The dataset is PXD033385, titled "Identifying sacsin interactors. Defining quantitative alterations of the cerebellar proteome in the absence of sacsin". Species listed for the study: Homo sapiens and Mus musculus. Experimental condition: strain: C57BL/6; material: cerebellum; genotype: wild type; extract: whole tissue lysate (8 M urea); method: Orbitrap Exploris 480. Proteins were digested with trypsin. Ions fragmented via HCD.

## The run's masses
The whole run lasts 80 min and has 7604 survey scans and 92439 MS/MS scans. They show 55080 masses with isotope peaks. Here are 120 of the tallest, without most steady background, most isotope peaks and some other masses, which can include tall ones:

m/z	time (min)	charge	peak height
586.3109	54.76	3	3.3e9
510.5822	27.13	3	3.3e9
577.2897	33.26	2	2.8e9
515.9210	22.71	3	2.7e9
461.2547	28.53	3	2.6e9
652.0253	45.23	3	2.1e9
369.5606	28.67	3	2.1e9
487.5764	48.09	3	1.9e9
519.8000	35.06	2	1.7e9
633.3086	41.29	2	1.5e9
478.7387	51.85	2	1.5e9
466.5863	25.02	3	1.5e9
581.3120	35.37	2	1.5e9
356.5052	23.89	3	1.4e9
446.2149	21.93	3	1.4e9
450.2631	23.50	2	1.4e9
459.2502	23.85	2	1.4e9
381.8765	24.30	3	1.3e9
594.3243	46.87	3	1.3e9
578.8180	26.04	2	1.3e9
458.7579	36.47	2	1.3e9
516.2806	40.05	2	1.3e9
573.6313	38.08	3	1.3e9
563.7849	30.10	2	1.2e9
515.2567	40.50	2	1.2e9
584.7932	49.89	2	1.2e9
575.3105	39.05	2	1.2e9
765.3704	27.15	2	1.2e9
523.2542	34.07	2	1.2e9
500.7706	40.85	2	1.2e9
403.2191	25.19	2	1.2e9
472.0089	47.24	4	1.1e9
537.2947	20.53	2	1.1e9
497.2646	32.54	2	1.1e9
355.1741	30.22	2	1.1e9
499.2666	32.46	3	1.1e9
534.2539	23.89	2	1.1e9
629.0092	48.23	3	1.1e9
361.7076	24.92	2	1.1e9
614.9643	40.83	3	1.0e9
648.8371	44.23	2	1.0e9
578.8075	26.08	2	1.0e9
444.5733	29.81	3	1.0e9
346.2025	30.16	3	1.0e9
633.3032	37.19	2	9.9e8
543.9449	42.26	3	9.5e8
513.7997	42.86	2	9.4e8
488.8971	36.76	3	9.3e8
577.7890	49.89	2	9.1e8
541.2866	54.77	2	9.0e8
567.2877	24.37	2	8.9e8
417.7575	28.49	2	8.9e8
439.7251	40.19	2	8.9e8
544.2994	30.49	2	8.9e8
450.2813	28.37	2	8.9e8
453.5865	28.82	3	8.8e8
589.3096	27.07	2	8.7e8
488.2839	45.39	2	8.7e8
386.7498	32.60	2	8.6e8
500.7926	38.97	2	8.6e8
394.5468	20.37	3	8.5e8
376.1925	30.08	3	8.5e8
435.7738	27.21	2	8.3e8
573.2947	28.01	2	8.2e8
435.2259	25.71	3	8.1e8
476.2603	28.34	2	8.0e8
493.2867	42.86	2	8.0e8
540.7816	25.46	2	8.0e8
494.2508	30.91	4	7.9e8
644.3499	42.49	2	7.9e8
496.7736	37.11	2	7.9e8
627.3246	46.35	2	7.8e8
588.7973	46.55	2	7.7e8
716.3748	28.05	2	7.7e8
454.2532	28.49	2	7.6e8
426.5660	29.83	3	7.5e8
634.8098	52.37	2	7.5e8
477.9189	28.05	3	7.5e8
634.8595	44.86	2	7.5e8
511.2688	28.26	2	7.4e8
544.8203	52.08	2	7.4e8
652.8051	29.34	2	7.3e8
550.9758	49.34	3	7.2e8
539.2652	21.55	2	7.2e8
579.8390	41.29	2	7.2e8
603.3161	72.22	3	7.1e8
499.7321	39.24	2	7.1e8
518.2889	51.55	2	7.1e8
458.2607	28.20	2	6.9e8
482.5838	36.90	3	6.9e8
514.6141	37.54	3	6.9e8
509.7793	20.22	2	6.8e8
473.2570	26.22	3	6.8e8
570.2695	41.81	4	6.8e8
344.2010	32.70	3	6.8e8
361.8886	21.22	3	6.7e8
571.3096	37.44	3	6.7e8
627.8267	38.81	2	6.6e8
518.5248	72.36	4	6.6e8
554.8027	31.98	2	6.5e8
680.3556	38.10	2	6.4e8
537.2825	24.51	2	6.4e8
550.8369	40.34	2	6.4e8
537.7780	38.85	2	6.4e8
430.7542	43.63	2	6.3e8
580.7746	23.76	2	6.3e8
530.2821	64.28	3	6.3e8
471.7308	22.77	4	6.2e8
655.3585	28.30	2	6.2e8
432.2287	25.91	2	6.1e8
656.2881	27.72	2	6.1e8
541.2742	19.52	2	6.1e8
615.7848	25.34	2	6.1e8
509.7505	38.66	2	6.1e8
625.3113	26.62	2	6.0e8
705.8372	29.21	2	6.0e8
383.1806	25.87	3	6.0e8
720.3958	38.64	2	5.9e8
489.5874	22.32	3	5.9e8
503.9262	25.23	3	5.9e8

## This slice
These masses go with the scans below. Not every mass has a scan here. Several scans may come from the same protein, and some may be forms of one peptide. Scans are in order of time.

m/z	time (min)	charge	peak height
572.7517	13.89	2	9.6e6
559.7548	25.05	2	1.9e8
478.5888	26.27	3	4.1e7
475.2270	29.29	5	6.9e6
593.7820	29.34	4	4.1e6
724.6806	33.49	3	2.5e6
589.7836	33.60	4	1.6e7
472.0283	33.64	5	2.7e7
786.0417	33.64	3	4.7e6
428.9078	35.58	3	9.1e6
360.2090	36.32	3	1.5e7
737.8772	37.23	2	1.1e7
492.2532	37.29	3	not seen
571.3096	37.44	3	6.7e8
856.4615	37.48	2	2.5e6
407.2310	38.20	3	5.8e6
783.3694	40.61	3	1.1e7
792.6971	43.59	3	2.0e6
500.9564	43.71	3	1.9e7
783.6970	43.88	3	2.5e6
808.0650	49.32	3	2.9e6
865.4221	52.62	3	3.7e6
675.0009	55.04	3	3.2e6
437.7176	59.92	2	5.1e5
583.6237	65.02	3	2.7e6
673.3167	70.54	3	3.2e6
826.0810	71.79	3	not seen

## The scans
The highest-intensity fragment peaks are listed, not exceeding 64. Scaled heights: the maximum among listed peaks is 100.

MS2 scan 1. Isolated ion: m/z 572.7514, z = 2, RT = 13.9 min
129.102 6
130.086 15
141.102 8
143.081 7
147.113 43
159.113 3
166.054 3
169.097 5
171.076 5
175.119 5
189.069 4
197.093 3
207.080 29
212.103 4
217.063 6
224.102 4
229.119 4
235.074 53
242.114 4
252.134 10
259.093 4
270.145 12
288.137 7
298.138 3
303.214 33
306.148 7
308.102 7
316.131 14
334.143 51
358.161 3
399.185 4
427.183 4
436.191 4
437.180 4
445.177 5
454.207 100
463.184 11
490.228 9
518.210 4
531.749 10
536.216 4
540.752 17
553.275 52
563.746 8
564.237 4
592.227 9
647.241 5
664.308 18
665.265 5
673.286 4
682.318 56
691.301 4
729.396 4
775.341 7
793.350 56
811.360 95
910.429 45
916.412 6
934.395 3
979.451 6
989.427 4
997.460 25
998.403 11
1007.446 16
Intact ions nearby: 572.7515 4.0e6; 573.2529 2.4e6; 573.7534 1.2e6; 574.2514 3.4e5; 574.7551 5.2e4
Assignments:
y(3): 454.207
y(6): 811.360
y(6)-H2O: 793.350
y(5): 682.318
b(2): 235.074
y(4): 553.275
b(3): 334.143
y(7): 910.429
y(1): 147.113
y(2): 303.214
a(2): 207.080
y(8): 997.460
y(5)-H2O: 664.308
prec-CH4SO++: 540.752
y(1)-NH3: 130.086
b(3)-H2O: 316.131
b(3)-CH4SO: 270.145
b(4): 463.184
y(8)-H2O++: 490.228
b(5): 592.227
prec-H2O++: 563.746
int. C(+47.98)R: 308.102
a(3): 306.148
y(1)-H2O: 129.102
y(8)-H2O: 979.451
b(2)-H2O: 217.063
b(2)-CH4SO: 171.076
b(4)-H2O: 445.177
y(3)-NH3: 437.180
b(6): 691.301
int. EE: 259.093
prec-NH3++: 564.237
int. EVC(+47.98)R: 536.216
b(4)-CH4SO: 399.185
b(6)-H2O: 673.286
int. VE: 229.119
int. VEE: 358.161
b(8)-CH4SO: 934.395
Leading candidate: M(+15.99)SVEEVC(+47.98)RK 90%

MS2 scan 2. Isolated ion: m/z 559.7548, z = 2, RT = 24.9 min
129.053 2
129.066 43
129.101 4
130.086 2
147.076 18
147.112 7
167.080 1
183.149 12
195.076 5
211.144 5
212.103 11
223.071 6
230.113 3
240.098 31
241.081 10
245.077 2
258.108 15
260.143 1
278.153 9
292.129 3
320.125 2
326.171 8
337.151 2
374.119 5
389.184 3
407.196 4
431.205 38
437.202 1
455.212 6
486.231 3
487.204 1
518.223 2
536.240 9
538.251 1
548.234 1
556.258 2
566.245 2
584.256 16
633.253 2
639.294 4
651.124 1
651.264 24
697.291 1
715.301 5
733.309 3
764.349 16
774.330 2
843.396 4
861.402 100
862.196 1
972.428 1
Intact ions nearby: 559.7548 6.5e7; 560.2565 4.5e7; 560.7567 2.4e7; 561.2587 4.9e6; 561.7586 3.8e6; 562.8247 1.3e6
Assignments:
y(7): 861.402
y(7)++: 431.205
b(2)-H2O: 240.098
y(5): 651.264
y(6): 764.349
int. PLDEE: 584.256
b(2): 258.108
int. PL-CO: 183.149
b(2)-NH3: 241.081
y(2): 278.153
y(4): 536.240
int. PLD: 326.171
y(1): 147.112
int. PLDE: 455.212
int. PLDEEM: 715.301
int. DEE: 374.119
int. PL: 211.144
y(3): 407.196
y(7)-H2O: 843.396
y(1)-H2O: 129.101
y(3)-H2O: 389.184
a(2): 230.113
y(8)-H2O++: 486.231
b(3)-H2O: 337.151
y(1)-NH3: 130.086
b(5)-NH3: 566.245
y(4)-H2O: 518.223
y(5)-H2O: 633.253
int. DE: 245.077
y(8)-NH3: 972.428
y(2)-H2O: 260.143
int. LDEE: 487.204
Leading candidate: EQPLDEEMK 99%

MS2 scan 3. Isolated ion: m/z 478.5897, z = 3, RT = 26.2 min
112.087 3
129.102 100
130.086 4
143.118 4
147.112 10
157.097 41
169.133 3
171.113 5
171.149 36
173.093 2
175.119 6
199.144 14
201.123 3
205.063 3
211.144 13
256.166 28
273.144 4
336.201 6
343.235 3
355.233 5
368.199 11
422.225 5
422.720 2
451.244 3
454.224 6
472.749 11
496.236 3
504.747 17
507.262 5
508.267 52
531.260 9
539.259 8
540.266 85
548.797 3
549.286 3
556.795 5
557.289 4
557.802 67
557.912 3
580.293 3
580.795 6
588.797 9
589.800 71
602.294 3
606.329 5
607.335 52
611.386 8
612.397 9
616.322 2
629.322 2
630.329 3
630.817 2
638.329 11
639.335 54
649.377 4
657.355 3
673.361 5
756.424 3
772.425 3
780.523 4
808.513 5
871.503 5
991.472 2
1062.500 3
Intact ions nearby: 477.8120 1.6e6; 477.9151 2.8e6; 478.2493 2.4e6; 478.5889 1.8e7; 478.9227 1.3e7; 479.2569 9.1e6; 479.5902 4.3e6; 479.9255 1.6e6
Assignments:
a(2): 129.102
y(10)++: 540.266
y(11)++: 589.800
y(11)-CH4SO++: 557.802
y(12)++: 639.335
y(10)-CH4SO++: 508.267
y(12)-CH4SO++: 607.335
b(2): 157.097
int. VV-CO: 171.149
b(3): 256.166
y(9)++: 504.747
int. VV: 199.144
y(9)-CH4SO++: 472.749
y(6)++: 368.199
y(10)-H2O++: 531.260
y(8)++: 454.224
y(1): 175.119
y(6)-CH4SO++: 336.201
y(11)-H2O++: 580.795
b(4): 355.233
int. VA: 171.113
y(8)-CH4SO++: 422.225
int. VA-CO: 143.118
int. TV: 201.123
y(9)-NH3++: 496.236
imm. R-NH3: 112.087
b(13)++: 630.329
y(10)-NH3: 1062.500
int. M(+15.99)G: 205.063
int. AT: 173.093
y(12)-NH3++: 630.817
Leading candidate: GVVVATGDRTVM(+15.99)GR 99%

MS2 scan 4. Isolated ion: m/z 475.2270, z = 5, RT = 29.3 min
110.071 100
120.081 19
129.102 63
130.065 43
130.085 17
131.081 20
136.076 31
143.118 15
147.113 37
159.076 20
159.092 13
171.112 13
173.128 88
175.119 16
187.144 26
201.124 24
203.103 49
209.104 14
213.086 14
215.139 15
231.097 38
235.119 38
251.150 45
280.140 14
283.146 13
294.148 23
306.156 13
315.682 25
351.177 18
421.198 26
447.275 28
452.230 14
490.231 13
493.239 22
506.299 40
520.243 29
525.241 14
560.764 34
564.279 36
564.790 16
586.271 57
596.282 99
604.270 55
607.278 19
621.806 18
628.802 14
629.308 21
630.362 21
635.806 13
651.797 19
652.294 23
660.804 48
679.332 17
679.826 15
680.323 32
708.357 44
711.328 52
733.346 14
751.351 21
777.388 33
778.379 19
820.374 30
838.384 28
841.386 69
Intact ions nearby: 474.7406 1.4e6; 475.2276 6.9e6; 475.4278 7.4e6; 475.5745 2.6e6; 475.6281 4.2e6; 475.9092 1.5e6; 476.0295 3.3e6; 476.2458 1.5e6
Assignments:
imm. H: 110.071
y(11)++: 596.282
y(7): 841.386
y(1)-H2O: 129.102
y(13)++: 711.328
y(12)++: 660.804
y(1): 147.113
y(11)-CH4SO++: 564.279
y(10)++: 560.764
y(7)-CH4SO: 777.388
b(8)-H2O: 820.374
y(4): 520.243
b(8): 838.384
y(7)++: 421.198
y(12)-NH3++: 652.294
y(2): 294.148
b(7): 751.351
y(12)-CH4SO++ iso1: 629.308
y(5): 607.278
y(12)-H2O++: 651.797
int. AAAH: 351.177
y(1)-NH3: 130.085
y(13)-CH4SO++: 679.332
y(9)++: 525.241
y(12)-CH4SO++: 628.802
b(7)-H2O: 733.346
int. AAH: 280.140
imm. W: 159.092
b(3): 306.156
Leading candidate: APHWTSASLTEAAAHPHSPEM(+15.99)K 99%

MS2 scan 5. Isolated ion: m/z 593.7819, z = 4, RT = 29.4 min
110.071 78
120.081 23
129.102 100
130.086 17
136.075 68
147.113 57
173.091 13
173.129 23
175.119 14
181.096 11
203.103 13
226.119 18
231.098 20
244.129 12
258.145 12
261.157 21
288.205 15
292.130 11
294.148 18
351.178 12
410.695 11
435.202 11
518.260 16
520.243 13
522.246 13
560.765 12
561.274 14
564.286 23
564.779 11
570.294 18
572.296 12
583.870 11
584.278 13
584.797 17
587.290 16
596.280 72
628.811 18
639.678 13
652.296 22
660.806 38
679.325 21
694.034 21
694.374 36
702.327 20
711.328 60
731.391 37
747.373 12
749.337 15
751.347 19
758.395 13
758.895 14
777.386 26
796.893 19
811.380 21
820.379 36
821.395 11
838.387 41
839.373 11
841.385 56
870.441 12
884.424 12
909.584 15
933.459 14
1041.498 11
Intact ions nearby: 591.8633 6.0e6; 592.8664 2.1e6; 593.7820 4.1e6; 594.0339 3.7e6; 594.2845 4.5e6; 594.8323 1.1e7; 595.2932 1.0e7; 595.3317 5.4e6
Same neutral mass as scan 4, in a different charge state and at about the same time. Recurring here: that scan's y(1), y(2), y(4), y(7), y(10)++, y(11)++, y(12)++ and y(13)++.
Assignments:
y(1)-H2O: 129.102
imm. H: 110.071
y(11)++: 596.280
y(13)++: 711.328
y(1): 147.113
y(7): 841.385
b(8): 838.387
y(12)++: 660.806
b(8)-H2O: 820.379
y(7)-CH4SO: 777.386
y(11)-CH4SO++: 564.286
y(12)-NH3++: 652.296
y(15)++: 811.380
y(13)-CH4SO++: 679.325
y(13)-H2O++: 702.327
int. TE: 231.098
b(7): 751.347
y(2): 294.148
y(1)-NH3: 130.086
b(9)-H2O: 933.459
y(4): 520.243
int. PHWT: 522.246
int. TE-CO: 203.103
int. AAAH: 351.178
y(10)++: 560.765
b(8)-H2O++: 410.695
Leading candidate: APHWTSASLTEAAAHPHSPEM(+15.99)K 90%

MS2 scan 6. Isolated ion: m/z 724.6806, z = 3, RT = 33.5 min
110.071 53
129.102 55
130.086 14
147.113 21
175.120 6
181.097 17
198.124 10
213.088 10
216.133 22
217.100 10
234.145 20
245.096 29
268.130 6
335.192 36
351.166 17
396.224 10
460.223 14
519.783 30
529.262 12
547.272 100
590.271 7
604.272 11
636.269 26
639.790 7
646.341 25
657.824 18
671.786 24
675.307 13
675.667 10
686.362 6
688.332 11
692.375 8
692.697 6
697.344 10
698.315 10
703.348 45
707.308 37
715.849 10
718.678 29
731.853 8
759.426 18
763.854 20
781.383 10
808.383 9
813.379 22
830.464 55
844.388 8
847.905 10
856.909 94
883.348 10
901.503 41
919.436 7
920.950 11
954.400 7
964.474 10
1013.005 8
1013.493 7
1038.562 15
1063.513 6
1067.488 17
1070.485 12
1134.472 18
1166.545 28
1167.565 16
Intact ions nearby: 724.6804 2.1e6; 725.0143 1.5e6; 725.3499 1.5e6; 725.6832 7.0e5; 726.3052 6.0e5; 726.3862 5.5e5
Assignments:
y(5): 547.272
y(16)++: 856.909
y(1)-H2O: 129.102
y(8): 830.464
imm. H: 110.071
prec-CH4SO+++: 703.348
y(9): 901.503
b(13)++: 707.308
y(3): 335.192
y(10)++: 519.783
b(2): 245.096
prec-H2O+++: 718.678
b(11)++: 636.269
y(6): 646.341
b(12)++: 671.786
b(15)++: 813.379
y(2)-H2O: 216.133
y(1): 147.113
b(14)++: 763.854
y(2): 234.145
y(7): 759.426
b(10): 1134.472
b(2)-CH4SO: 181.097
y(10): 1038.562
y(1)-NH3: 130.086
b(4): 460.223
y(5)-H2O: 529.262
b(10)-CH4SO: 1070.485
y(17)++: 920.950
y(18)++: 964.474
y(19)+++: 675.667
int. PD: 213.088
y(16)-H2O++: 847.905
b(4)-CH4SO: 396.224
a(2): 217.100
y(15)++: 808.383
y(19)++: 1013.005
b(3)-CH4SO: 268.130
Leading candidate: M(+15.99)PSKPGEDFEHAALVPDTSK 99%

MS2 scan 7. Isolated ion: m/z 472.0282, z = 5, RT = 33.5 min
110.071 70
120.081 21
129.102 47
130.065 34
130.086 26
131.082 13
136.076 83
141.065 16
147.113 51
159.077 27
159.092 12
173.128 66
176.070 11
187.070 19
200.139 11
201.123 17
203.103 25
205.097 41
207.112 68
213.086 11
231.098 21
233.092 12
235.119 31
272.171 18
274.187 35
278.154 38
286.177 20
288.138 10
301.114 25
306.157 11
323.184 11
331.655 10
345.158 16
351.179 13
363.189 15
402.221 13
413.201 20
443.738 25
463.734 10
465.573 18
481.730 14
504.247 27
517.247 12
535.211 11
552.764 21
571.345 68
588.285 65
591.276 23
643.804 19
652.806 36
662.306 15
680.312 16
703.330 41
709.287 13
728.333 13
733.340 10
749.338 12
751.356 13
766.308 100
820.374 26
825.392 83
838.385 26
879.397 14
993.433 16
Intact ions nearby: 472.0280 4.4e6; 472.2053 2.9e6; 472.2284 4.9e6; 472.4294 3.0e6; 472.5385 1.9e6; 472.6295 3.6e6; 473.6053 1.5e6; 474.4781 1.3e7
Compared with scan 5, this peptide measures about 15.99 Da lighter. The peaks in common include that scan's b(7), b(8) and y(1). Shifted by that mass, divided by the ion's charge: scan 5's y(2) to 278.154, y(4) to 504.247, y(7) to 825.392, y(10)++ to 552.764, y(11)++ to 588.285.
Assignments:
y(7): 825.392
imm. H: 110.071
int. SL-CO: 173.128
y(11)++: 588.285
y(1): 147.113
y(1)-H2O: 129.102
y(13)++: 703.330
y(2): 278.154
y(12)++: 652.806
int. PH: 235.119
y(4): 504.247
int. SA: 159.077
y(1)-NH3: 130.086
b(8): 838.385
b(8)-H2O: 820.374
int. TE-CO: 203.103
y(5): 591.276
y(10)++: 552.764
int. TE: 231.098
y(7)++: 413.201
y(12)-H2O++: 643.804
int. SL: 201.123
int. SA-H2O: 141.065
b(6): 680.312
b(6)-H2O: 662.306
y(8)++: 481.730
int. SA-CO: 131.082
b(7): 751.356
y(6): 728.333
int. AAAH: 351.179
imm. W: 159.092
y(9)++: 517.247
b(3): 306.157
int. TE-H2O: 213.086
b(7)-H2O: 733.340
b(5)-H2O++: 288.138
b(6)-H2O++: 331.655
Leading candidate: APHWTSASLTEAAAHPHSPEMK 99%

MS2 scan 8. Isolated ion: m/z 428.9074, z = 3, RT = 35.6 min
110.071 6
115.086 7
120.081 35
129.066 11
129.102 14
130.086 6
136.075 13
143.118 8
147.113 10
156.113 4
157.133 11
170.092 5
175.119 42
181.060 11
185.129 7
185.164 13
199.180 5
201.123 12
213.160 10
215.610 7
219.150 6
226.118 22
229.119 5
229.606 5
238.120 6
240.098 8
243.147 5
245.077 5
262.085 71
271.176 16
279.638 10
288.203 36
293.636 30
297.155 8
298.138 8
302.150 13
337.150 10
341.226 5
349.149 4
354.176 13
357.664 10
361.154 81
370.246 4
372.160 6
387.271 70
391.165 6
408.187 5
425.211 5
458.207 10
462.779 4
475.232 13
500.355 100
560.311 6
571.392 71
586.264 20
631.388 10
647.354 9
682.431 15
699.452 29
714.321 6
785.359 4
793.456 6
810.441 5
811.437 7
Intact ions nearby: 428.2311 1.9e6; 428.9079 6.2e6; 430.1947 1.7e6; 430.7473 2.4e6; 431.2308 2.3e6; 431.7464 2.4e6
Assignments:
y(4): 500.355
b(3): 361.154
b(2): 262.085
y(5): 571.392
y(3): 387.271
y(1): 175.119
y(2): 288.203
y(6): 699.452
int. PQ: 226.118
b(5): 586.264
y(2)-NH3: 271.176
y(6)-NH3: 682.431
int. PQQ: 354.176
int. LV-CO: 185.164
int. AL-CO: 157.133
int. LV: 213.160
b(4): 458.207
b(3)-CH4SO: 297.155
int. AL: 185.129
b(6): 714.321
int. PQQA: 425.211
b(7): 785.359
y(3)-NH3: 370.246
Leading candidate: NM(+15.99)VPQQALVIR 99%

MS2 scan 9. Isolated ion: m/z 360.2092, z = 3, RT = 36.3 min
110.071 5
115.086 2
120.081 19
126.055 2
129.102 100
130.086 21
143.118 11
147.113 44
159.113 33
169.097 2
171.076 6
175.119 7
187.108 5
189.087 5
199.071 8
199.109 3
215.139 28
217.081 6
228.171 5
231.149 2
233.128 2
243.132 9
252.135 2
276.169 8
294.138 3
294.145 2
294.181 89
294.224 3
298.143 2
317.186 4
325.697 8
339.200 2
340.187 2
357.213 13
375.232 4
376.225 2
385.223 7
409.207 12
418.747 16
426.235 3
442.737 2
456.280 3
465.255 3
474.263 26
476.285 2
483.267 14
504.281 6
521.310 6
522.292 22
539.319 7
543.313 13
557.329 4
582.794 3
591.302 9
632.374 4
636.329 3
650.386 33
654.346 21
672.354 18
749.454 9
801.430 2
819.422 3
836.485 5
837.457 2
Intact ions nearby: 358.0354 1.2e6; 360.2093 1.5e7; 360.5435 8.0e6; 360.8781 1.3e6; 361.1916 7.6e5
Assignments:
y(1)-H2O: 129.102
y(2): 294.181
y(1): 147.113
int. SV-CO: 159.113
y(5): 650.386
a(2): 215.139
y(8)-H2O++: 474.263
y(4): 522.292
y(1)-NH3: 130.086
imm. F: 120.081
y(7)++: 418.747
y(8)++: 483.267
int. KLD: 357.213
y(3): 409.207
b(2): 243.132
y(6): 749.454
y(5)++: 325.697
int. ES-H2O: 199.071
y(2)-H2O: 276.169
b(5)-H2O: 539.319
int. ES: 217.081
y(4)-H2O: 504.281
y(7): 836.485
int. ES-CO: 189.087
int. VK: 228.171
int. SV: 187.108
y(6)++: 375.232
y(5)-H2O: 632.374
y(5)-NH3++: 317.186
b(5): 557.329
int. VKLD: 456.280
int. SV-H2O: 169.097
Leading candidate: IESVKLDFK 99%

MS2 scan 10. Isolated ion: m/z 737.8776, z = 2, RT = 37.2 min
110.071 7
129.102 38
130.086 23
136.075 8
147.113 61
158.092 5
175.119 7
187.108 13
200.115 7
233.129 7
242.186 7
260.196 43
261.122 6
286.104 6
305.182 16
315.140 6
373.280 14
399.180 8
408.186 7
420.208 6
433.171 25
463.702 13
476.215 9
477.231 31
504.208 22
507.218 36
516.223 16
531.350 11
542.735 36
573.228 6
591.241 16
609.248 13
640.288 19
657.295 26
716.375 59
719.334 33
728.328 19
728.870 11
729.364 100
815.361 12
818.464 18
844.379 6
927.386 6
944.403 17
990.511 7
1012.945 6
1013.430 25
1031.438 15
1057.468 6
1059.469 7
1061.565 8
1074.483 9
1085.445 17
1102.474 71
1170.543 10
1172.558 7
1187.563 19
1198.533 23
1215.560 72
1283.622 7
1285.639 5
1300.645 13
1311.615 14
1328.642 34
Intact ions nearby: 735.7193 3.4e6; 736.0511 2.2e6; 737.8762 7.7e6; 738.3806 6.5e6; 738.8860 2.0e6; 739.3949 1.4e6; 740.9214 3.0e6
Assignments:
prec-NH3++: 729.364
b(12): 1215.560
b(11): 1102.474
y(1): 147.113
y(2): 260.196
y(1)-H2O: 129.102
b(10)-H2O++: 507.218
b(11)-H2O++: 542.735
b(13): 1328.642
b(6): 657.295
b(10)-H2O: 1013.430
y(1)-NH3: 130.086
b(12)-NH3: 1198.533
b(7): 728.328
a(12): 1187.563
y(8): 818.464
b(11)-NH3: 1085.445
b(9): 944.403
b(10)++: 516.223
b(10): 1031.438
b(13)-NH3: 1311.615
y(3): 373.280
b(9)-H2O++: 463.702
a(13): 1300.645
b(8): 815.361
y(5): 531.350
prec-H2O++: 728.870
a(11): 1074.483
b(8)-H2O++: 399.180
b(1): 200.115
y(2)-H2O: 242.186
b(8)++: 408.186
y(10): 990.511
b(2): 315.140
b(9)-NH3: 927.386
Leading candidate: (+43.01)-RDVAGDASESALLK 75%; or none of these 25%

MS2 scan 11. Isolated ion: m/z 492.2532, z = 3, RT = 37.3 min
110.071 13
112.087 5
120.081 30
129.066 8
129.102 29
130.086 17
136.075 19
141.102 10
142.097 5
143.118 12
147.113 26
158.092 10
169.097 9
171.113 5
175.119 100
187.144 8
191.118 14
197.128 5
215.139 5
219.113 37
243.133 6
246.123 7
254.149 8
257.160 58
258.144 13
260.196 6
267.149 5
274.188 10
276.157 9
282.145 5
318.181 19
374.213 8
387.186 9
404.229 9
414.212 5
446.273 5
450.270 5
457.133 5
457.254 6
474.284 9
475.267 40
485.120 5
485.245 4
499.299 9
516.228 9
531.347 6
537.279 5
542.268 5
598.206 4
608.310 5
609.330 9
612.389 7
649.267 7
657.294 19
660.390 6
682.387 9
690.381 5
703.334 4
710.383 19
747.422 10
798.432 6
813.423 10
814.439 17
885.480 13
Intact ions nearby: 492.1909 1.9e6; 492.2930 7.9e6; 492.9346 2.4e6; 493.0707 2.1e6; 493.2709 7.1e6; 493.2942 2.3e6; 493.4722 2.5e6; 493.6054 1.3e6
Assignments:
y(1)-H2O: 129.102
y(1): 147.113
b(6): 657.294
y(1)-NH3: 130.086
y(7): 747.422
b(10)++: 516.228
y(3)++: 187.144
y(7)++: 374.213
a(4): 457.254
y(2): 260.196
y(5): 531.347
y(6): 660.390
imm. R-NH3: 112.087
b(5): 542.268
b(3): 414.212
b(4): 485.245
Leading candidate: (+43.01)-RDVAGDASESALLK 80%; or none of these 20%

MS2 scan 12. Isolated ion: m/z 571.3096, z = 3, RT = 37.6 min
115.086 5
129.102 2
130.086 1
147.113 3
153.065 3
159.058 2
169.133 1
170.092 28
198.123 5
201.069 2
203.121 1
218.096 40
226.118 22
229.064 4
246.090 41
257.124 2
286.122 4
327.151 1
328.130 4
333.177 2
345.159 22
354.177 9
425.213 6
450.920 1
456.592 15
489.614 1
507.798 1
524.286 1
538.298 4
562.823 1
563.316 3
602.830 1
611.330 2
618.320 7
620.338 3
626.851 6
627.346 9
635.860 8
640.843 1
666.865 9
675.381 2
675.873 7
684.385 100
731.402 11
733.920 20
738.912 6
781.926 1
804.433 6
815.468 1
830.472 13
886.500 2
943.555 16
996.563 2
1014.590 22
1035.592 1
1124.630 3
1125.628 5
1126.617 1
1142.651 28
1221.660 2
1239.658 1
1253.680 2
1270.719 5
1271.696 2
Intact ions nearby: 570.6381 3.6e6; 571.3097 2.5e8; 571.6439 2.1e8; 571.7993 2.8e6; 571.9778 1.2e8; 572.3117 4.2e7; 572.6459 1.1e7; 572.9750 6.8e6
Assignments:
y(12)++: 684.385
b(2): 246.090
a(2): 218.096
y(10): 1142.651
y(9): 1014.590
b(3): 345.159
int. PQ: 226.118
y(13)++: 733.920
y(8): 943.555
y(12)+++: 456.592
y(7): 830.472
y(6): 731.402
int. PQQ: 354.177
y(11)-NH3++: 627.346
y(11)++: 635.860
y(5): 618.320
y(12)-NH3++: 675.873
int. PQQA: 425.213
y(11)-H2O++: 626.851
int. PQ-CO: 198.123
y(10)-NH3: 1125.628
y(11): 1270.719
b(3)-NH3: 328.130
int. PQQAL: 538.298
b(2)-NH3: 229.064
y(1): 147.113
y(10)-NH3++: 563.316
y(12)-H2O++: 675.381
y(3): 333.177
y(11)-NH3: 1253.680
y(1)-H2O: 129.102
int. QQ: 257.124
y(1)-NH3: 130.086
y(10)-H2O++: 562.823
y(13)+++: 489.614
y(9)++: 507.798
b(3)-H2O: 327.151
Leading candidate: NMVPQQALVIREGEK 99%

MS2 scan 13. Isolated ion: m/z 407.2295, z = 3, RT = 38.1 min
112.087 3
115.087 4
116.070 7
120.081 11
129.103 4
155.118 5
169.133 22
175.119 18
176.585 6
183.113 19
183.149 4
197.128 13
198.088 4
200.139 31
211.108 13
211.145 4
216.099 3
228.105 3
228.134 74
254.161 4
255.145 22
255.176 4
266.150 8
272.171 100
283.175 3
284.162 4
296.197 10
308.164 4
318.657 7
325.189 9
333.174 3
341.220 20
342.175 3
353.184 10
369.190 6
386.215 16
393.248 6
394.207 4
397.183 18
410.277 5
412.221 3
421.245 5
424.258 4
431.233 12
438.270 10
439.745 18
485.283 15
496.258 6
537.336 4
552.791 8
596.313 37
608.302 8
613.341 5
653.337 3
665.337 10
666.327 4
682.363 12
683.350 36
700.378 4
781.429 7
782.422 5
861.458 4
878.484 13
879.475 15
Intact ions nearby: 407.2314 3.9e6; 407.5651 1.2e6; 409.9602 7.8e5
Assignments:
y(2): 272.171
b(2): 228.134
y(5): 596.313
y(6): 683.350
a(2): 200.139
y(2)-NH3: 255.145
int. PV-CO: 169.133
b(3): 341.220
y(1): 175.119
y(3): 386.215
y(8): 879.475
y(4): 485.283
b(2)-NH3: 211.108
int. PV: 197.128
y(8)-H2O++: 431.233
y(6)-H2O: 665.337
b(4): 438.270
int. NIP: 325.189
int. PVSQ(-17.03)VN: 608.302
int. PVS-H2O: 266.150
y(3)-NH3: 369.190
y(7): 782.422
a(4): 410.277
b(4)-NH3: 421.245
y(8)-H2O: 861.458
int. PVS: 284.162
int. IP: 211.145
b(5): 537.336
int. IP-CO: 183.149
y(2)-H2O: 254.161
y(6)-NH3: 666.327
int. NIPV: 424.258
y(6)-H2O++: 333.174
y(6)++: 342.175
imm. R-NH3: 112.087
Leading candidate: LNIPVSQ(-17.03)VNPR 65%; or none of these 35%

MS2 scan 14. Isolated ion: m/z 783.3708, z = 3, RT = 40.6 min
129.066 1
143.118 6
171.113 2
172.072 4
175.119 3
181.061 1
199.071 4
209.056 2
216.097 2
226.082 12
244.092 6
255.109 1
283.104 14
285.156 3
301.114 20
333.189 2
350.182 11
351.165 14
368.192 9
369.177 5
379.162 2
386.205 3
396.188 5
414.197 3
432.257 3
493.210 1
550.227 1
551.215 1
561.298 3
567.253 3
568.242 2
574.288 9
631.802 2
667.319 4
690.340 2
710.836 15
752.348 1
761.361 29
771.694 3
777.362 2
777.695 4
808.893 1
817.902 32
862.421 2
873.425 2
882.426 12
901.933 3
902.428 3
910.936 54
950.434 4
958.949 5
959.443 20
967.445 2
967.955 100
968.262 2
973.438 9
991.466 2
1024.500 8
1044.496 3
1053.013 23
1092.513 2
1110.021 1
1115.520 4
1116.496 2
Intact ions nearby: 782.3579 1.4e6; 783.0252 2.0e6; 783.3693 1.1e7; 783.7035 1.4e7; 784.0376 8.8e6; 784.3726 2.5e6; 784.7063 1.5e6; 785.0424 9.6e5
Assignments:
y(18)++: 967.955
y(17)++: 910.936
y(15)++: 817.902
y(14)++: 761.361
y(20)++: 1053.013
y(18)-NH3++: 959.443
b(3): 301.114
y(13)++: 710.836
b(3)-H2O: 283.104
y(16)++: 882.426
b(2)-H2O: 226.082
y(10)++: 574.288
y(19)++: 1024.500
b(2): 244.092
int. GI-CO: 143.118
y(18)-H2O++: 958.949
b(4)-H2O: 396.188
int. NG: 172.072
prec-NH3+++: 777.695
y(12)++: 667.319
y(17)-NH3++: 902.428
y(4): 432.257
y(20)-NH3++: 1044.496
y(1): 175.119
y(5): 561.298
a(4): 386.205
int. NGI: 285.156
b(6)-H2O: 567.253
y(17)-H2O++: 901.933
b(4): 414.197
y(8): 862.421
y(16)-H2O++: 873.425
a(2): 216.097
y(11)++: 631.802
y(6): 690.340
y(3): 333.189
b(6)-NH3: 568.242
prec-H2O+++: 777.362
y(9): 991.466
int. GI: 171.113
y(14)-H2O++: 752.348
y(21)++: 1110.021
y(15)-H2O++: 808.893
Leading candidate: ENGINGELTSADRETAEEVSAR 99%

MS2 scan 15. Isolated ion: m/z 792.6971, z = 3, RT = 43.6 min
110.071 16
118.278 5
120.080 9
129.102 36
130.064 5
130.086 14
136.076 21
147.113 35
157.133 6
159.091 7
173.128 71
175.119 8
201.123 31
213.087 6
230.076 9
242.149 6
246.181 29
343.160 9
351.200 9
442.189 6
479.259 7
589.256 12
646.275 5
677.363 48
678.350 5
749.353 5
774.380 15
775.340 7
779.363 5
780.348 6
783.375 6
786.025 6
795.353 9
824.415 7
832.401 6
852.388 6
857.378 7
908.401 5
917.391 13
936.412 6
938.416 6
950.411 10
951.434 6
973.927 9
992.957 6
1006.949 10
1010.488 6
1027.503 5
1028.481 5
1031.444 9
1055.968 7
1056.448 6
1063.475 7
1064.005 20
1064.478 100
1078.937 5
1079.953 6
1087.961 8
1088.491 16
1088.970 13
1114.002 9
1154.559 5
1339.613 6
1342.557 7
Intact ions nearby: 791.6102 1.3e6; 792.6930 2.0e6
Assignments:
a(2): 173.128
y(1)-H2O: 129.102
y(1): 147.113
b(2): 201.123
imm. Y: 136.076
y(17)++: 1088.491
y(1)-NH3: 130.086
y(14)++: 917.391
y(16)++: 1031.444
y(15)++: 973.927
int. NDL: 343.160
y(12)++: 795.353
y(6): 824.415
imm. W: 159.091
y(17)-NH3++: 1079.953
y(10): 1339.613
y(14)-H2O++: 908.401
y(8): 1154.559
Leading candidate: TVNDLEDSYGQQW(+15.99)TYEQRK 30%; or none of these 70%

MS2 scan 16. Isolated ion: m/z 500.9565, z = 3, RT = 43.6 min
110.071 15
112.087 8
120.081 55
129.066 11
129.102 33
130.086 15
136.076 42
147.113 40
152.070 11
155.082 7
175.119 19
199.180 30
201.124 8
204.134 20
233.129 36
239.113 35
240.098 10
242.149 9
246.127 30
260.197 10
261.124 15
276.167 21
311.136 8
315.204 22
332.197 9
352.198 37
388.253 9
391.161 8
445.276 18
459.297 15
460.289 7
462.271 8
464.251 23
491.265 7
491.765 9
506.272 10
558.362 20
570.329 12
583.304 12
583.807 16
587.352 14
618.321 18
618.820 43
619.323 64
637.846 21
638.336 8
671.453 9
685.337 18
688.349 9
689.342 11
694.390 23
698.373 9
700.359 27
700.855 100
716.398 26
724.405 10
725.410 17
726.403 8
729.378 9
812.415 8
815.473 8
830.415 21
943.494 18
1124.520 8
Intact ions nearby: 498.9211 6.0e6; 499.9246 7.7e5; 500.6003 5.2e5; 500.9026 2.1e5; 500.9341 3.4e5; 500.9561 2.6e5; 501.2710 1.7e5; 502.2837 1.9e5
Assignments:
y(1): 147.113
y(1)-H2O: 129.102
a(2): 199.180
y(12)++: 694.390
y(11)++: 637.846
b(7): 830.415
y(2): 204.134
y(5): 558.362
b(8): 943.494
y(4): 445.276
y(1)-NH3: 130.086
y(6): 671.453
y(3): 332.197
b(6): 729.378
b(7)-H2O: 812.415
imm. R-NH3: 112.087
Leading candidate: ILDRC(+57.02)ATILLQGK 99%

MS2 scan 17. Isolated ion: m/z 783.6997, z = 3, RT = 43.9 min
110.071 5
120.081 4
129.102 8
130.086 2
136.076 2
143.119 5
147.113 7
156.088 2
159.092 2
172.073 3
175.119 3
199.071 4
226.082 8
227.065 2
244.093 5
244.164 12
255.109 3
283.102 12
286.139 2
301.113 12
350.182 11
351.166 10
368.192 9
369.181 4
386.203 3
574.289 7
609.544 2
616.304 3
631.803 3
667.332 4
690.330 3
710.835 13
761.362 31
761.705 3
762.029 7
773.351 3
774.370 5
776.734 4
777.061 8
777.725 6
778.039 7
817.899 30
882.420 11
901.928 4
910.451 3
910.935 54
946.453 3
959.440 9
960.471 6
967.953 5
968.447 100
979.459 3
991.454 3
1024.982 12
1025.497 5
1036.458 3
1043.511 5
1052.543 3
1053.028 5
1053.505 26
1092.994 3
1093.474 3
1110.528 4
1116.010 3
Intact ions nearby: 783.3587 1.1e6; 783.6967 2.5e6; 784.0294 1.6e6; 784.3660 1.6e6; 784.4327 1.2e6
Compared with scan 14, this peptide measures about 0.99 Da heavier. The peaks in common include that scan's y(10)++, y(11)++, y(12)++, y(13)++, y(14)++, y(15)++, y(16)++ and y(17)++. Shifted by that mass, divided by the ion's charge: scan 14's y(18)++ to 968.447, y(19)++ to 1024.982, y(20)++ to 1053.505, y(21)++ to 1110.528.
Assignments:
y(18)++: 968.447
y(17)++: 910.935
y(14)++: 761.362
y(15)++: 817.899
y(20)++: 1053.505
y(13)++: 710.835
b(3): 301.113
y(19)++: 1024.982
b(3)-H2O: 283.102
y(16)++: 882.420
y(18)-H2O++: 959.440
b(2)-H2O: 226.082
y(10)++: 574.289
b(2): 244.093
y(17)-H2O++: 901.928
y(12)++: 667.332
y(21)++: 1110.528
y(1): 175.119
int. NG: 172.073
y(9): 991.454
y(6): 690.330
y(11)++: 631.803
int. GIN(+0.98): 286.139
b(2)-NH3: 227.065
Leading candidate: ENGIN(+0.98)GELTSADRETAEEVSAR 99%

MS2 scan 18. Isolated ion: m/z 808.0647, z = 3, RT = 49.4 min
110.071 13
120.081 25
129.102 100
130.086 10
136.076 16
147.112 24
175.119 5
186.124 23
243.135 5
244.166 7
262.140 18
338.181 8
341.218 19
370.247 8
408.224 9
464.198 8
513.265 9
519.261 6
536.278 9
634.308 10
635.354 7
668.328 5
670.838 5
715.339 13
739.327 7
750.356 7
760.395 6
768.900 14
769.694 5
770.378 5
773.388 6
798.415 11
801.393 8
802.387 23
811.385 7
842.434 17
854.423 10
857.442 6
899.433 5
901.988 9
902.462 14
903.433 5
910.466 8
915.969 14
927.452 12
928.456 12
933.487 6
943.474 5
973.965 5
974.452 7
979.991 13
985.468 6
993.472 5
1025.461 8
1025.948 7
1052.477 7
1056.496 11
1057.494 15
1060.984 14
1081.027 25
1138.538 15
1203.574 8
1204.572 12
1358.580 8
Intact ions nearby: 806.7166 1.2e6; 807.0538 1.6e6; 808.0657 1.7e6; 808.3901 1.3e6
Assignments:
y(1)-H2O: 129.102
imm. F: 120.081
b(19)++: 1081.027
y(1): 147.112
prec-NH3+++: 802.387
y(2): 262.140
b(15)++: 842.434
b(20)++: 1138.538
b(14)++: 768.900
b(16)++: 915.969
b(6): 715.339
b(17)++: 979.991
y(1)-NH3: 130.086
y(15)++: 854.423
b(9)++: 513.265
y(4): 464.198
y(6): 739.327
y(8): 985.468
b(12)++: 670.838
Leading candidate: NERVSEGPRPFAPVFFQSDDK 99%
Another precursor seems to contribute: LGKADETKDEQFEEYVQNFK/3 at m/z 806.72, with b(4) 370.247, y(3) 408.224, y(5) 635.354, y(6) 798.415, y(7) 927.452, y(8) 1056.496, y(9) 1203.574

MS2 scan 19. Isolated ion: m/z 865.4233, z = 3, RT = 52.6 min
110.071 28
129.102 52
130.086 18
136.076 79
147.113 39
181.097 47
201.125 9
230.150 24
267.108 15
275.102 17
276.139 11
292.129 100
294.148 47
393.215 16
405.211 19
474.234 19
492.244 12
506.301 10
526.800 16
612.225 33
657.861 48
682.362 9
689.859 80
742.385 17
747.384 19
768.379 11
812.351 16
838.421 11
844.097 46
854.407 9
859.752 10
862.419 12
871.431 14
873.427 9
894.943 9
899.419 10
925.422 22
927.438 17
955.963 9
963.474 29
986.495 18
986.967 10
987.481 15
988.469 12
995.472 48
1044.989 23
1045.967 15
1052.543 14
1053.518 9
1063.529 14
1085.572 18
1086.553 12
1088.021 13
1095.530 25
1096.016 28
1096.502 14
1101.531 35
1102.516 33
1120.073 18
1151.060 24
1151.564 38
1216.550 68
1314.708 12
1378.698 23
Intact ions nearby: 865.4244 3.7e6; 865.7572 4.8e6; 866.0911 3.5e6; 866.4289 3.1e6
Assignments:
b(2): 292.129
y(11)++: 689.859
imm. Y: 136.076
b(10): 1216.550
y(1)-H2O: 129.102
y(16)++: 995.472
y(11)-CH4SO++: 657.861
y(2): 294.148
y(1): 147.113
b(19)++ iso1: 1151.564
b(9): 1101.531
y(16)-CH4SO++: 963.474
imm. H: 110.071
y(18)++: 1095.530
b(19)++: 1151.060
y(2)-CH4SO: 230.150
y(11): 1378.698
b(17)++: 1044.989
y(12)++: 747.384
b(4)-H2O: 474.234
b(3): 405.211
y(1)-NH3: 130.086
b(2)-NH3: 275.102
b(6): 742.385
y(3): 393.215
y(8)++: 526.800
int. HE: 267.108
y(18)-CH4SO++: 1063.529
b(7): 871.431
b(4): 492.244
y(14)++: 862.419
y(11)-CH4SO: 1314.708
y(19)+++: 768.379
y(2)-H2O: 276.139
prec-NH3+++: 859.752
y(16)-NH3++: 986.967
y(4): 506.301
b(7)-NH3: 854.407
int. LS: 201.125
Leading candidate: YQLSIHETEDPNDNRYLLVM(+15.99)K 99%

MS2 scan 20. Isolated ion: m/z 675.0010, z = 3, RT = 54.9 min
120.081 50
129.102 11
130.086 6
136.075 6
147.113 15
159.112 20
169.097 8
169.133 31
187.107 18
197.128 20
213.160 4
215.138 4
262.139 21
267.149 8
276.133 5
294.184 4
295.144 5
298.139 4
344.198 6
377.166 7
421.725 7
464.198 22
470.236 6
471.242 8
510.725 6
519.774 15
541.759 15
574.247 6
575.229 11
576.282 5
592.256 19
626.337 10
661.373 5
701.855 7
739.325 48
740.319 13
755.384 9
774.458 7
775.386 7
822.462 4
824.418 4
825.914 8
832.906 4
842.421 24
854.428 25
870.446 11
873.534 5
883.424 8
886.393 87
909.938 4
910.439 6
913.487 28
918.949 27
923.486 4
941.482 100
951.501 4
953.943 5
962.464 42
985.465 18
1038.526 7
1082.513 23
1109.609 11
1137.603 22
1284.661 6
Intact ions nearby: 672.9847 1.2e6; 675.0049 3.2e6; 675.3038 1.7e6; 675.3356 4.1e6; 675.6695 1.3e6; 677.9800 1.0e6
Compared with scan 18, the neutral mass is about 399.19 Da lighter. Shared peaks include that scan's y(1), y(2), y(4), y(6), y(8) and y(15)++. Moved by the same mass, divided by the ion's charge: that scan's b(12)++ to 471.242 (b(9)++ here).
Assignments:
b(9): 941.482
y(7): 886.393
imm. F: 120.081
y(6): 739.325
y(17)++: 962.464
int. PV-CO: 169.133
a(9): 913.487
y(16)++: 918.949
y(15)++: 854.428
y(9): 1082.513
y(4): 464.198
b(11): 1137.603
y(2): 262.139
a(2): 159.112
int. PV: 197.128
y(5): 592.256
y(8): 985.465
b(2): 187.107
y(9)++: 541.759
y(1): 147.113
b(10)++: 519.774
y(1)-H2O: 129.102
b(8): 870.446
a(11): 1109.609
y(5)-NH3: 575.229
b(2)-H2O: 169.097
y(14)++: 825.914
int. FF-CO: 267.149
b(9)++: 471.242
b(10): 1038.526
y(3): 377.166
b(12): 1284.661
y(16)-NH3++: 910.439
int. PVF: 344.198
y(1)-NH3: 130.086
y(5)-H2O: 574.247
y(17)-NH3++: 953.943
int. FQ: 276.133
int. FF: 295.144
y(16)-H2O++: 909.938
b(3)-H2O: 298.139
Leading candidate: VSEGPRPFAPVFFQSDDK 99%

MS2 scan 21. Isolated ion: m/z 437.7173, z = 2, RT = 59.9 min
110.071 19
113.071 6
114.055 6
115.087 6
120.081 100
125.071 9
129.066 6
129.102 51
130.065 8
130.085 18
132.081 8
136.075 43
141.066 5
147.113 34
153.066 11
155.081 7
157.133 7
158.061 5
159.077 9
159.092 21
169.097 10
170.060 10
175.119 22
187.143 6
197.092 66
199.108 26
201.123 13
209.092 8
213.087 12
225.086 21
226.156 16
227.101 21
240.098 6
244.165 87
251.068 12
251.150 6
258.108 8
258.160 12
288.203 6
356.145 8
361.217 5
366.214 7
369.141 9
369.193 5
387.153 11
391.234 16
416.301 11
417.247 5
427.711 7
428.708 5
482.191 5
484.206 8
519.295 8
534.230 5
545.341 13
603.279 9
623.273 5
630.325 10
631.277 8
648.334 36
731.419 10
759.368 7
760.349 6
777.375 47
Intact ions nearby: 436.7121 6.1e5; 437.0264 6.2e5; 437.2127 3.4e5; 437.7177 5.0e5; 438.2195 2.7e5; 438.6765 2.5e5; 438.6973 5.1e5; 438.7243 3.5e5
Assignments:
imm. F: 120.081
y(2): 244.165
y(1)-H2O: 129.102
y(6): 777.375
y(5): 648.334
y(1): 147.113
a(2): 199.108
b(2): 227.101
y(1)-NH3: 130.085
y(3): 391.234
y(2)-H2O: 226.156
int. EEQ: 387.153
y(5)-H2O: 630.325
int. EEQ-H2O: 369.141
a(5): 603.279
b(5): 631.277
int. EQ: 258.108
b(4): 484.206
y(4): 519.295
b(3): 356.145
b(2)-H2O: 209.092
y(6)-H2O: 759.368
y(6)-NH3: 760.349
int. EQ-H2O: 240.098
prec-H2O++: 428.708
Leading candidate: PEEQFPK 99%

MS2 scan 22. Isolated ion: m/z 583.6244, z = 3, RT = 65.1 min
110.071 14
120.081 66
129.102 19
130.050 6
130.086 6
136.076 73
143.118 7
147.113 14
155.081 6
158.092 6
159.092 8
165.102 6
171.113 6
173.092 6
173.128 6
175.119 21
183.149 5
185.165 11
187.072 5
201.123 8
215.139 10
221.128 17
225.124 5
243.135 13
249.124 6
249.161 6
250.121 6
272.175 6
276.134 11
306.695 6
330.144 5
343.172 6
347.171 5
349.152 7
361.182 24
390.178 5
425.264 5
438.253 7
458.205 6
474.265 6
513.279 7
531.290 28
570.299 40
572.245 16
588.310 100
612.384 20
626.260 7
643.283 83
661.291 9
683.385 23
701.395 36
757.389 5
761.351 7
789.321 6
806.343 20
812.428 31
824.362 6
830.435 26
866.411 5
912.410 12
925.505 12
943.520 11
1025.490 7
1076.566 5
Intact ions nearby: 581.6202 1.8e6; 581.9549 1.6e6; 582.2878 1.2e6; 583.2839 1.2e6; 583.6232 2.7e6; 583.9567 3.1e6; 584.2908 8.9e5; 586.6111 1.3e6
Assignments:
y(6): 588.310
b(6): 643.283
imm. Y: 136.076
imm. F: 120.081
y(6)-H2O: 570.299
y(7): 701.395
y(8)-H2O: 812.428
y(5): 531.290
y(8): 830.435
y(3): 361.182
y(7)-H2O: 683.385
y(1): 175.119
b(7): 806.343
b(5): 572.245
int. LE: 243.135
y(9)-H2O: 925.505
int. FQ: 276.134
y(9): 943.520
int. LE-CO: 215.139
int. NAY: 349.152
int. LG-CO: 143.118
b(6)-NH3: 626.260
y(5)-H2O: 513.279
y(4): 474.265
int. LG: 171.113
b(7)-NH3: 789.321
y(1)-NH3: 158.092
y(3)-H2O: 343.172
a(2): 155.081
b(4): 458.205
int. FQN: 390.178
int. LE-H2O: 225.124
int. AFQ: 347.171
b(3): 330.144
int. GE: 187.072
Leading candidate: (-18.01)-EAFQNAYLELGGLGER 70%; or none of these 30%

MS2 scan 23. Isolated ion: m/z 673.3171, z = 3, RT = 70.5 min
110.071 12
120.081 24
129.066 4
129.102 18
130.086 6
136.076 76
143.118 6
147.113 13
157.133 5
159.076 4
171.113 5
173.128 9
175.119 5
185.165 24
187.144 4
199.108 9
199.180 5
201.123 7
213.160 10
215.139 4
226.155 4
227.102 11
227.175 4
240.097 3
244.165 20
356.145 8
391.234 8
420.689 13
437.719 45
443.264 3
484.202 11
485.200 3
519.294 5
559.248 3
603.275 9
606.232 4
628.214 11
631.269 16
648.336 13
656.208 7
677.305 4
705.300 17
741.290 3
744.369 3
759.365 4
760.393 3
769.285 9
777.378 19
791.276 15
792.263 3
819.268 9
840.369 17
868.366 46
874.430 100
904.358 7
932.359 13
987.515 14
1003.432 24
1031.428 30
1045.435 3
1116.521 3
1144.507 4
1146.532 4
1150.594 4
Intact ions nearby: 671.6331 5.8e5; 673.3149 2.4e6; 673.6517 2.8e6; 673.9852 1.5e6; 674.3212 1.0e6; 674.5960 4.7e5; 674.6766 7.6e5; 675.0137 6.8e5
Compared with scan 21, this peptide measures about 1143.51 Da heavier. Shared peaks include that scan's y(1), y(2), y(3), y(4), y(5) and y(6).
Assignments:
y(7): 874.430
imm. Y: 136.076
b(7): 868.366
y(7)++: 437.719
b(8): 1031.428
a(8): 1003.432
imm. F: 120.081
a(2): 185.165
y(2): 244.165
y(6): 777.378
y(1)-H2O: 129.102
a(7): 840.369
b(6): 705.300
int. PEEQF: 631.269
y(8): 987.515
y(5): 648.336
y(1): 147.113
imm. H: 110.071
int. PEEQ: 484.202
int. PE: 227.102
b(2): 213.160
int. PE-CO: 199.108
int. PEE: 356.145
y(3): 391.234
y(1)-NH3: 130.086
int. LG-CO: 143.118
int. LG: 171.113
y(4): 519.294
b(9): 1144.507
a(6): 677.305
y(2)-H2O: 226.155
y(6)-H2O: 759.365
a(9): 1116.521
Leading candidate: VLGFC(+47.98)HYYLPEEQFPK 85%; or none of these 15%

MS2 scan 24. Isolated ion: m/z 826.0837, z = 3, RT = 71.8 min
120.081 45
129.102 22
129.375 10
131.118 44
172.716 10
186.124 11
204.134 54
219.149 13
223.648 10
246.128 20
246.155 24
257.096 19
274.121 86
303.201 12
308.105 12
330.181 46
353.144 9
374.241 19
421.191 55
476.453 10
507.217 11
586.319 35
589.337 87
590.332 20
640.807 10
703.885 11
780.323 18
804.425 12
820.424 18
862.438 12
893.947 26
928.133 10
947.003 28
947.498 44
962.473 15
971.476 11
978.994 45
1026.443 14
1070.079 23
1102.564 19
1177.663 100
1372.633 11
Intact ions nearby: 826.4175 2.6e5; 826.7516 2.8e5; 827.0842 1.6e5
Assignments:
y(12): 1177.663
y(12)++: 589.337
b(2): 274.121
b(3): 421.191
y(2): 204.134
imm. F: 120.081
y(19)++: 978.994
y(19)-CH4SO++ iso1: 947.498
y(6): 586.319
y(19)-CH4SO++: 947.003
y(17)++: 893.947
y(1)-H2O: 129.102
a(2): 246.128
y(4): 374.241
y(16)++: 820.424
int. C(+57.02)F: 308.105
y(3): 303.201
y(2)-H2O: 186.124
Leading candidate: LC(+57.02)FVGLM(+15.99)SM(+15.99)IDPPRAAVPDAVGK 90%

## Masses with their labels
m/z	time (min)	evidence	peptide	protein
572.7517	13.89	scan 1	M(+15.99)SVEEVC(+47.98)RK	Atp1a3
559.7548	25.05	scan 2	EQPLDEEMK	Atp1a3
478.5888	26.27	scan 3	GVVVATGDRTVM(+15.99)GR	Atp1a3
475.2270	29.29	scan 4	APHWTSASLTEAAAHPHSPEM(+15.99)K	Map2
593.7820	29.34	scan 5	APHWTSASLTEAAAHPHSPEM(+15.99)K	Map2
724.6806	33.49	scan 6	M(+15.99)PSKPGEDFEHAALVPDTSK	Map2
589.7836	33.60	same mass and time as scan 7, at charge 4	APHWTSASLTEAAAHPHSPEMK	Map2
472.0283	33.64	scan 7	APHWTSASLTEAAAHPHSPEMK	Map2
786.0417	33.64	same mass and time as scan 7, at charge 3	APHWTSASLTEAAAHPHSPEMK	Map2
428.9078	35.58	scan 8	NM(+15.99)VPQQALVIR	Atp1a3 (or a close relative)
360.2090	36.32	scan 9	IESVKLDFK	Map2
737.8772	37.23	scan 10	(+43.01)-RDVAGDASESALLK (uncertain)	Atp1a3, if the peptide is right
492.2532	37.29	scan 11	(+43.01)-RDVAGDASESALLK (uncertain)	Atp1a3, if the peptide is right
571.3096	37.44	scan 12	NMVPQQALVIREGEK	Atp1a3 (or a close relative)
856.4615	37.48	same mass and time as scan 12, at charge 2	NMVPQQALVIREGEK	Atp1a3 (or a close relative)
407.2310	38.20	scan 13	LNIPVSQ(-17.03)VNPR (uncertain)	Atp1a3 (or a close relative), if the peptide is right
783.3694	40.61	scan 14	ENGINGELTSADRETAEEVSAR	Map2
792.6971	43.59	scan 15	TVNDLEDSYGQQW(+15.99)TYEQRK (only a guess)	Atp1a3, if the peptide is right
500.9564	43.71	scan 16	ILDRC(+57.02)ATILLQGK	Atp1a3
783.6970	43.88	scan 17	ENGIN(+0.98)GELTSADRETAEEVSAR	Map2
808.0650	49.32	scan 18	NERVSEGPRPFAPVFFQSDDK	Map2
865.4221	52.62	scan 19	YQLSIHETEDPNDNRYLLVM(+15.99)K	Atp1a3
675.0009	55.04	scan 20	VSEGPRPFAPVFFQSDDK	Map2
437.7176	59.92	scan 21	PEEQFPK	Atp1a3
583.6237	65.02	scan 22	(-18.01)-EAFQNAYLELGGLGER (uncertain)	Atp1a3 (or a close relative), if the peptide is right
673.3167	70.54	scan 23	VLGFC(+47.98)HYYLPEEQFPK	Atp1a3
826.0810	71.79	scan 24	LC(+57.02)FVGLM(+15.99)SM(+15.99)IDPPRAAVPDAVGK	Atp1a3 (or a close relative)

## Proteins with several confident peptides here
- Scans 1, 2, 3, 8, 12, 16, 19, 21, 23 and 24: 10 peptides of Sodium/potassium-transporting ATPase subunit alpha-3 (Atp1a3, Q6PIC6). These scans cover residues 36-44, 153-167, 246-259, 478-498, 504-525, 542-557 and 573-595 of its 1013 residues. 3 of the peptides could also come from a close relative. Scans 10, 11, 13, 15 and 22 may belong here too.
- Scans 4, 5, 6, 7, 9, 14, 17, 18 and 20: 6 peptides of Microtubule-associated protein 2 (Map2, P20357). These scans cover residues 11-32, 72-93, 184-203, 329-349 and 1726-1734 of its 1828 residues.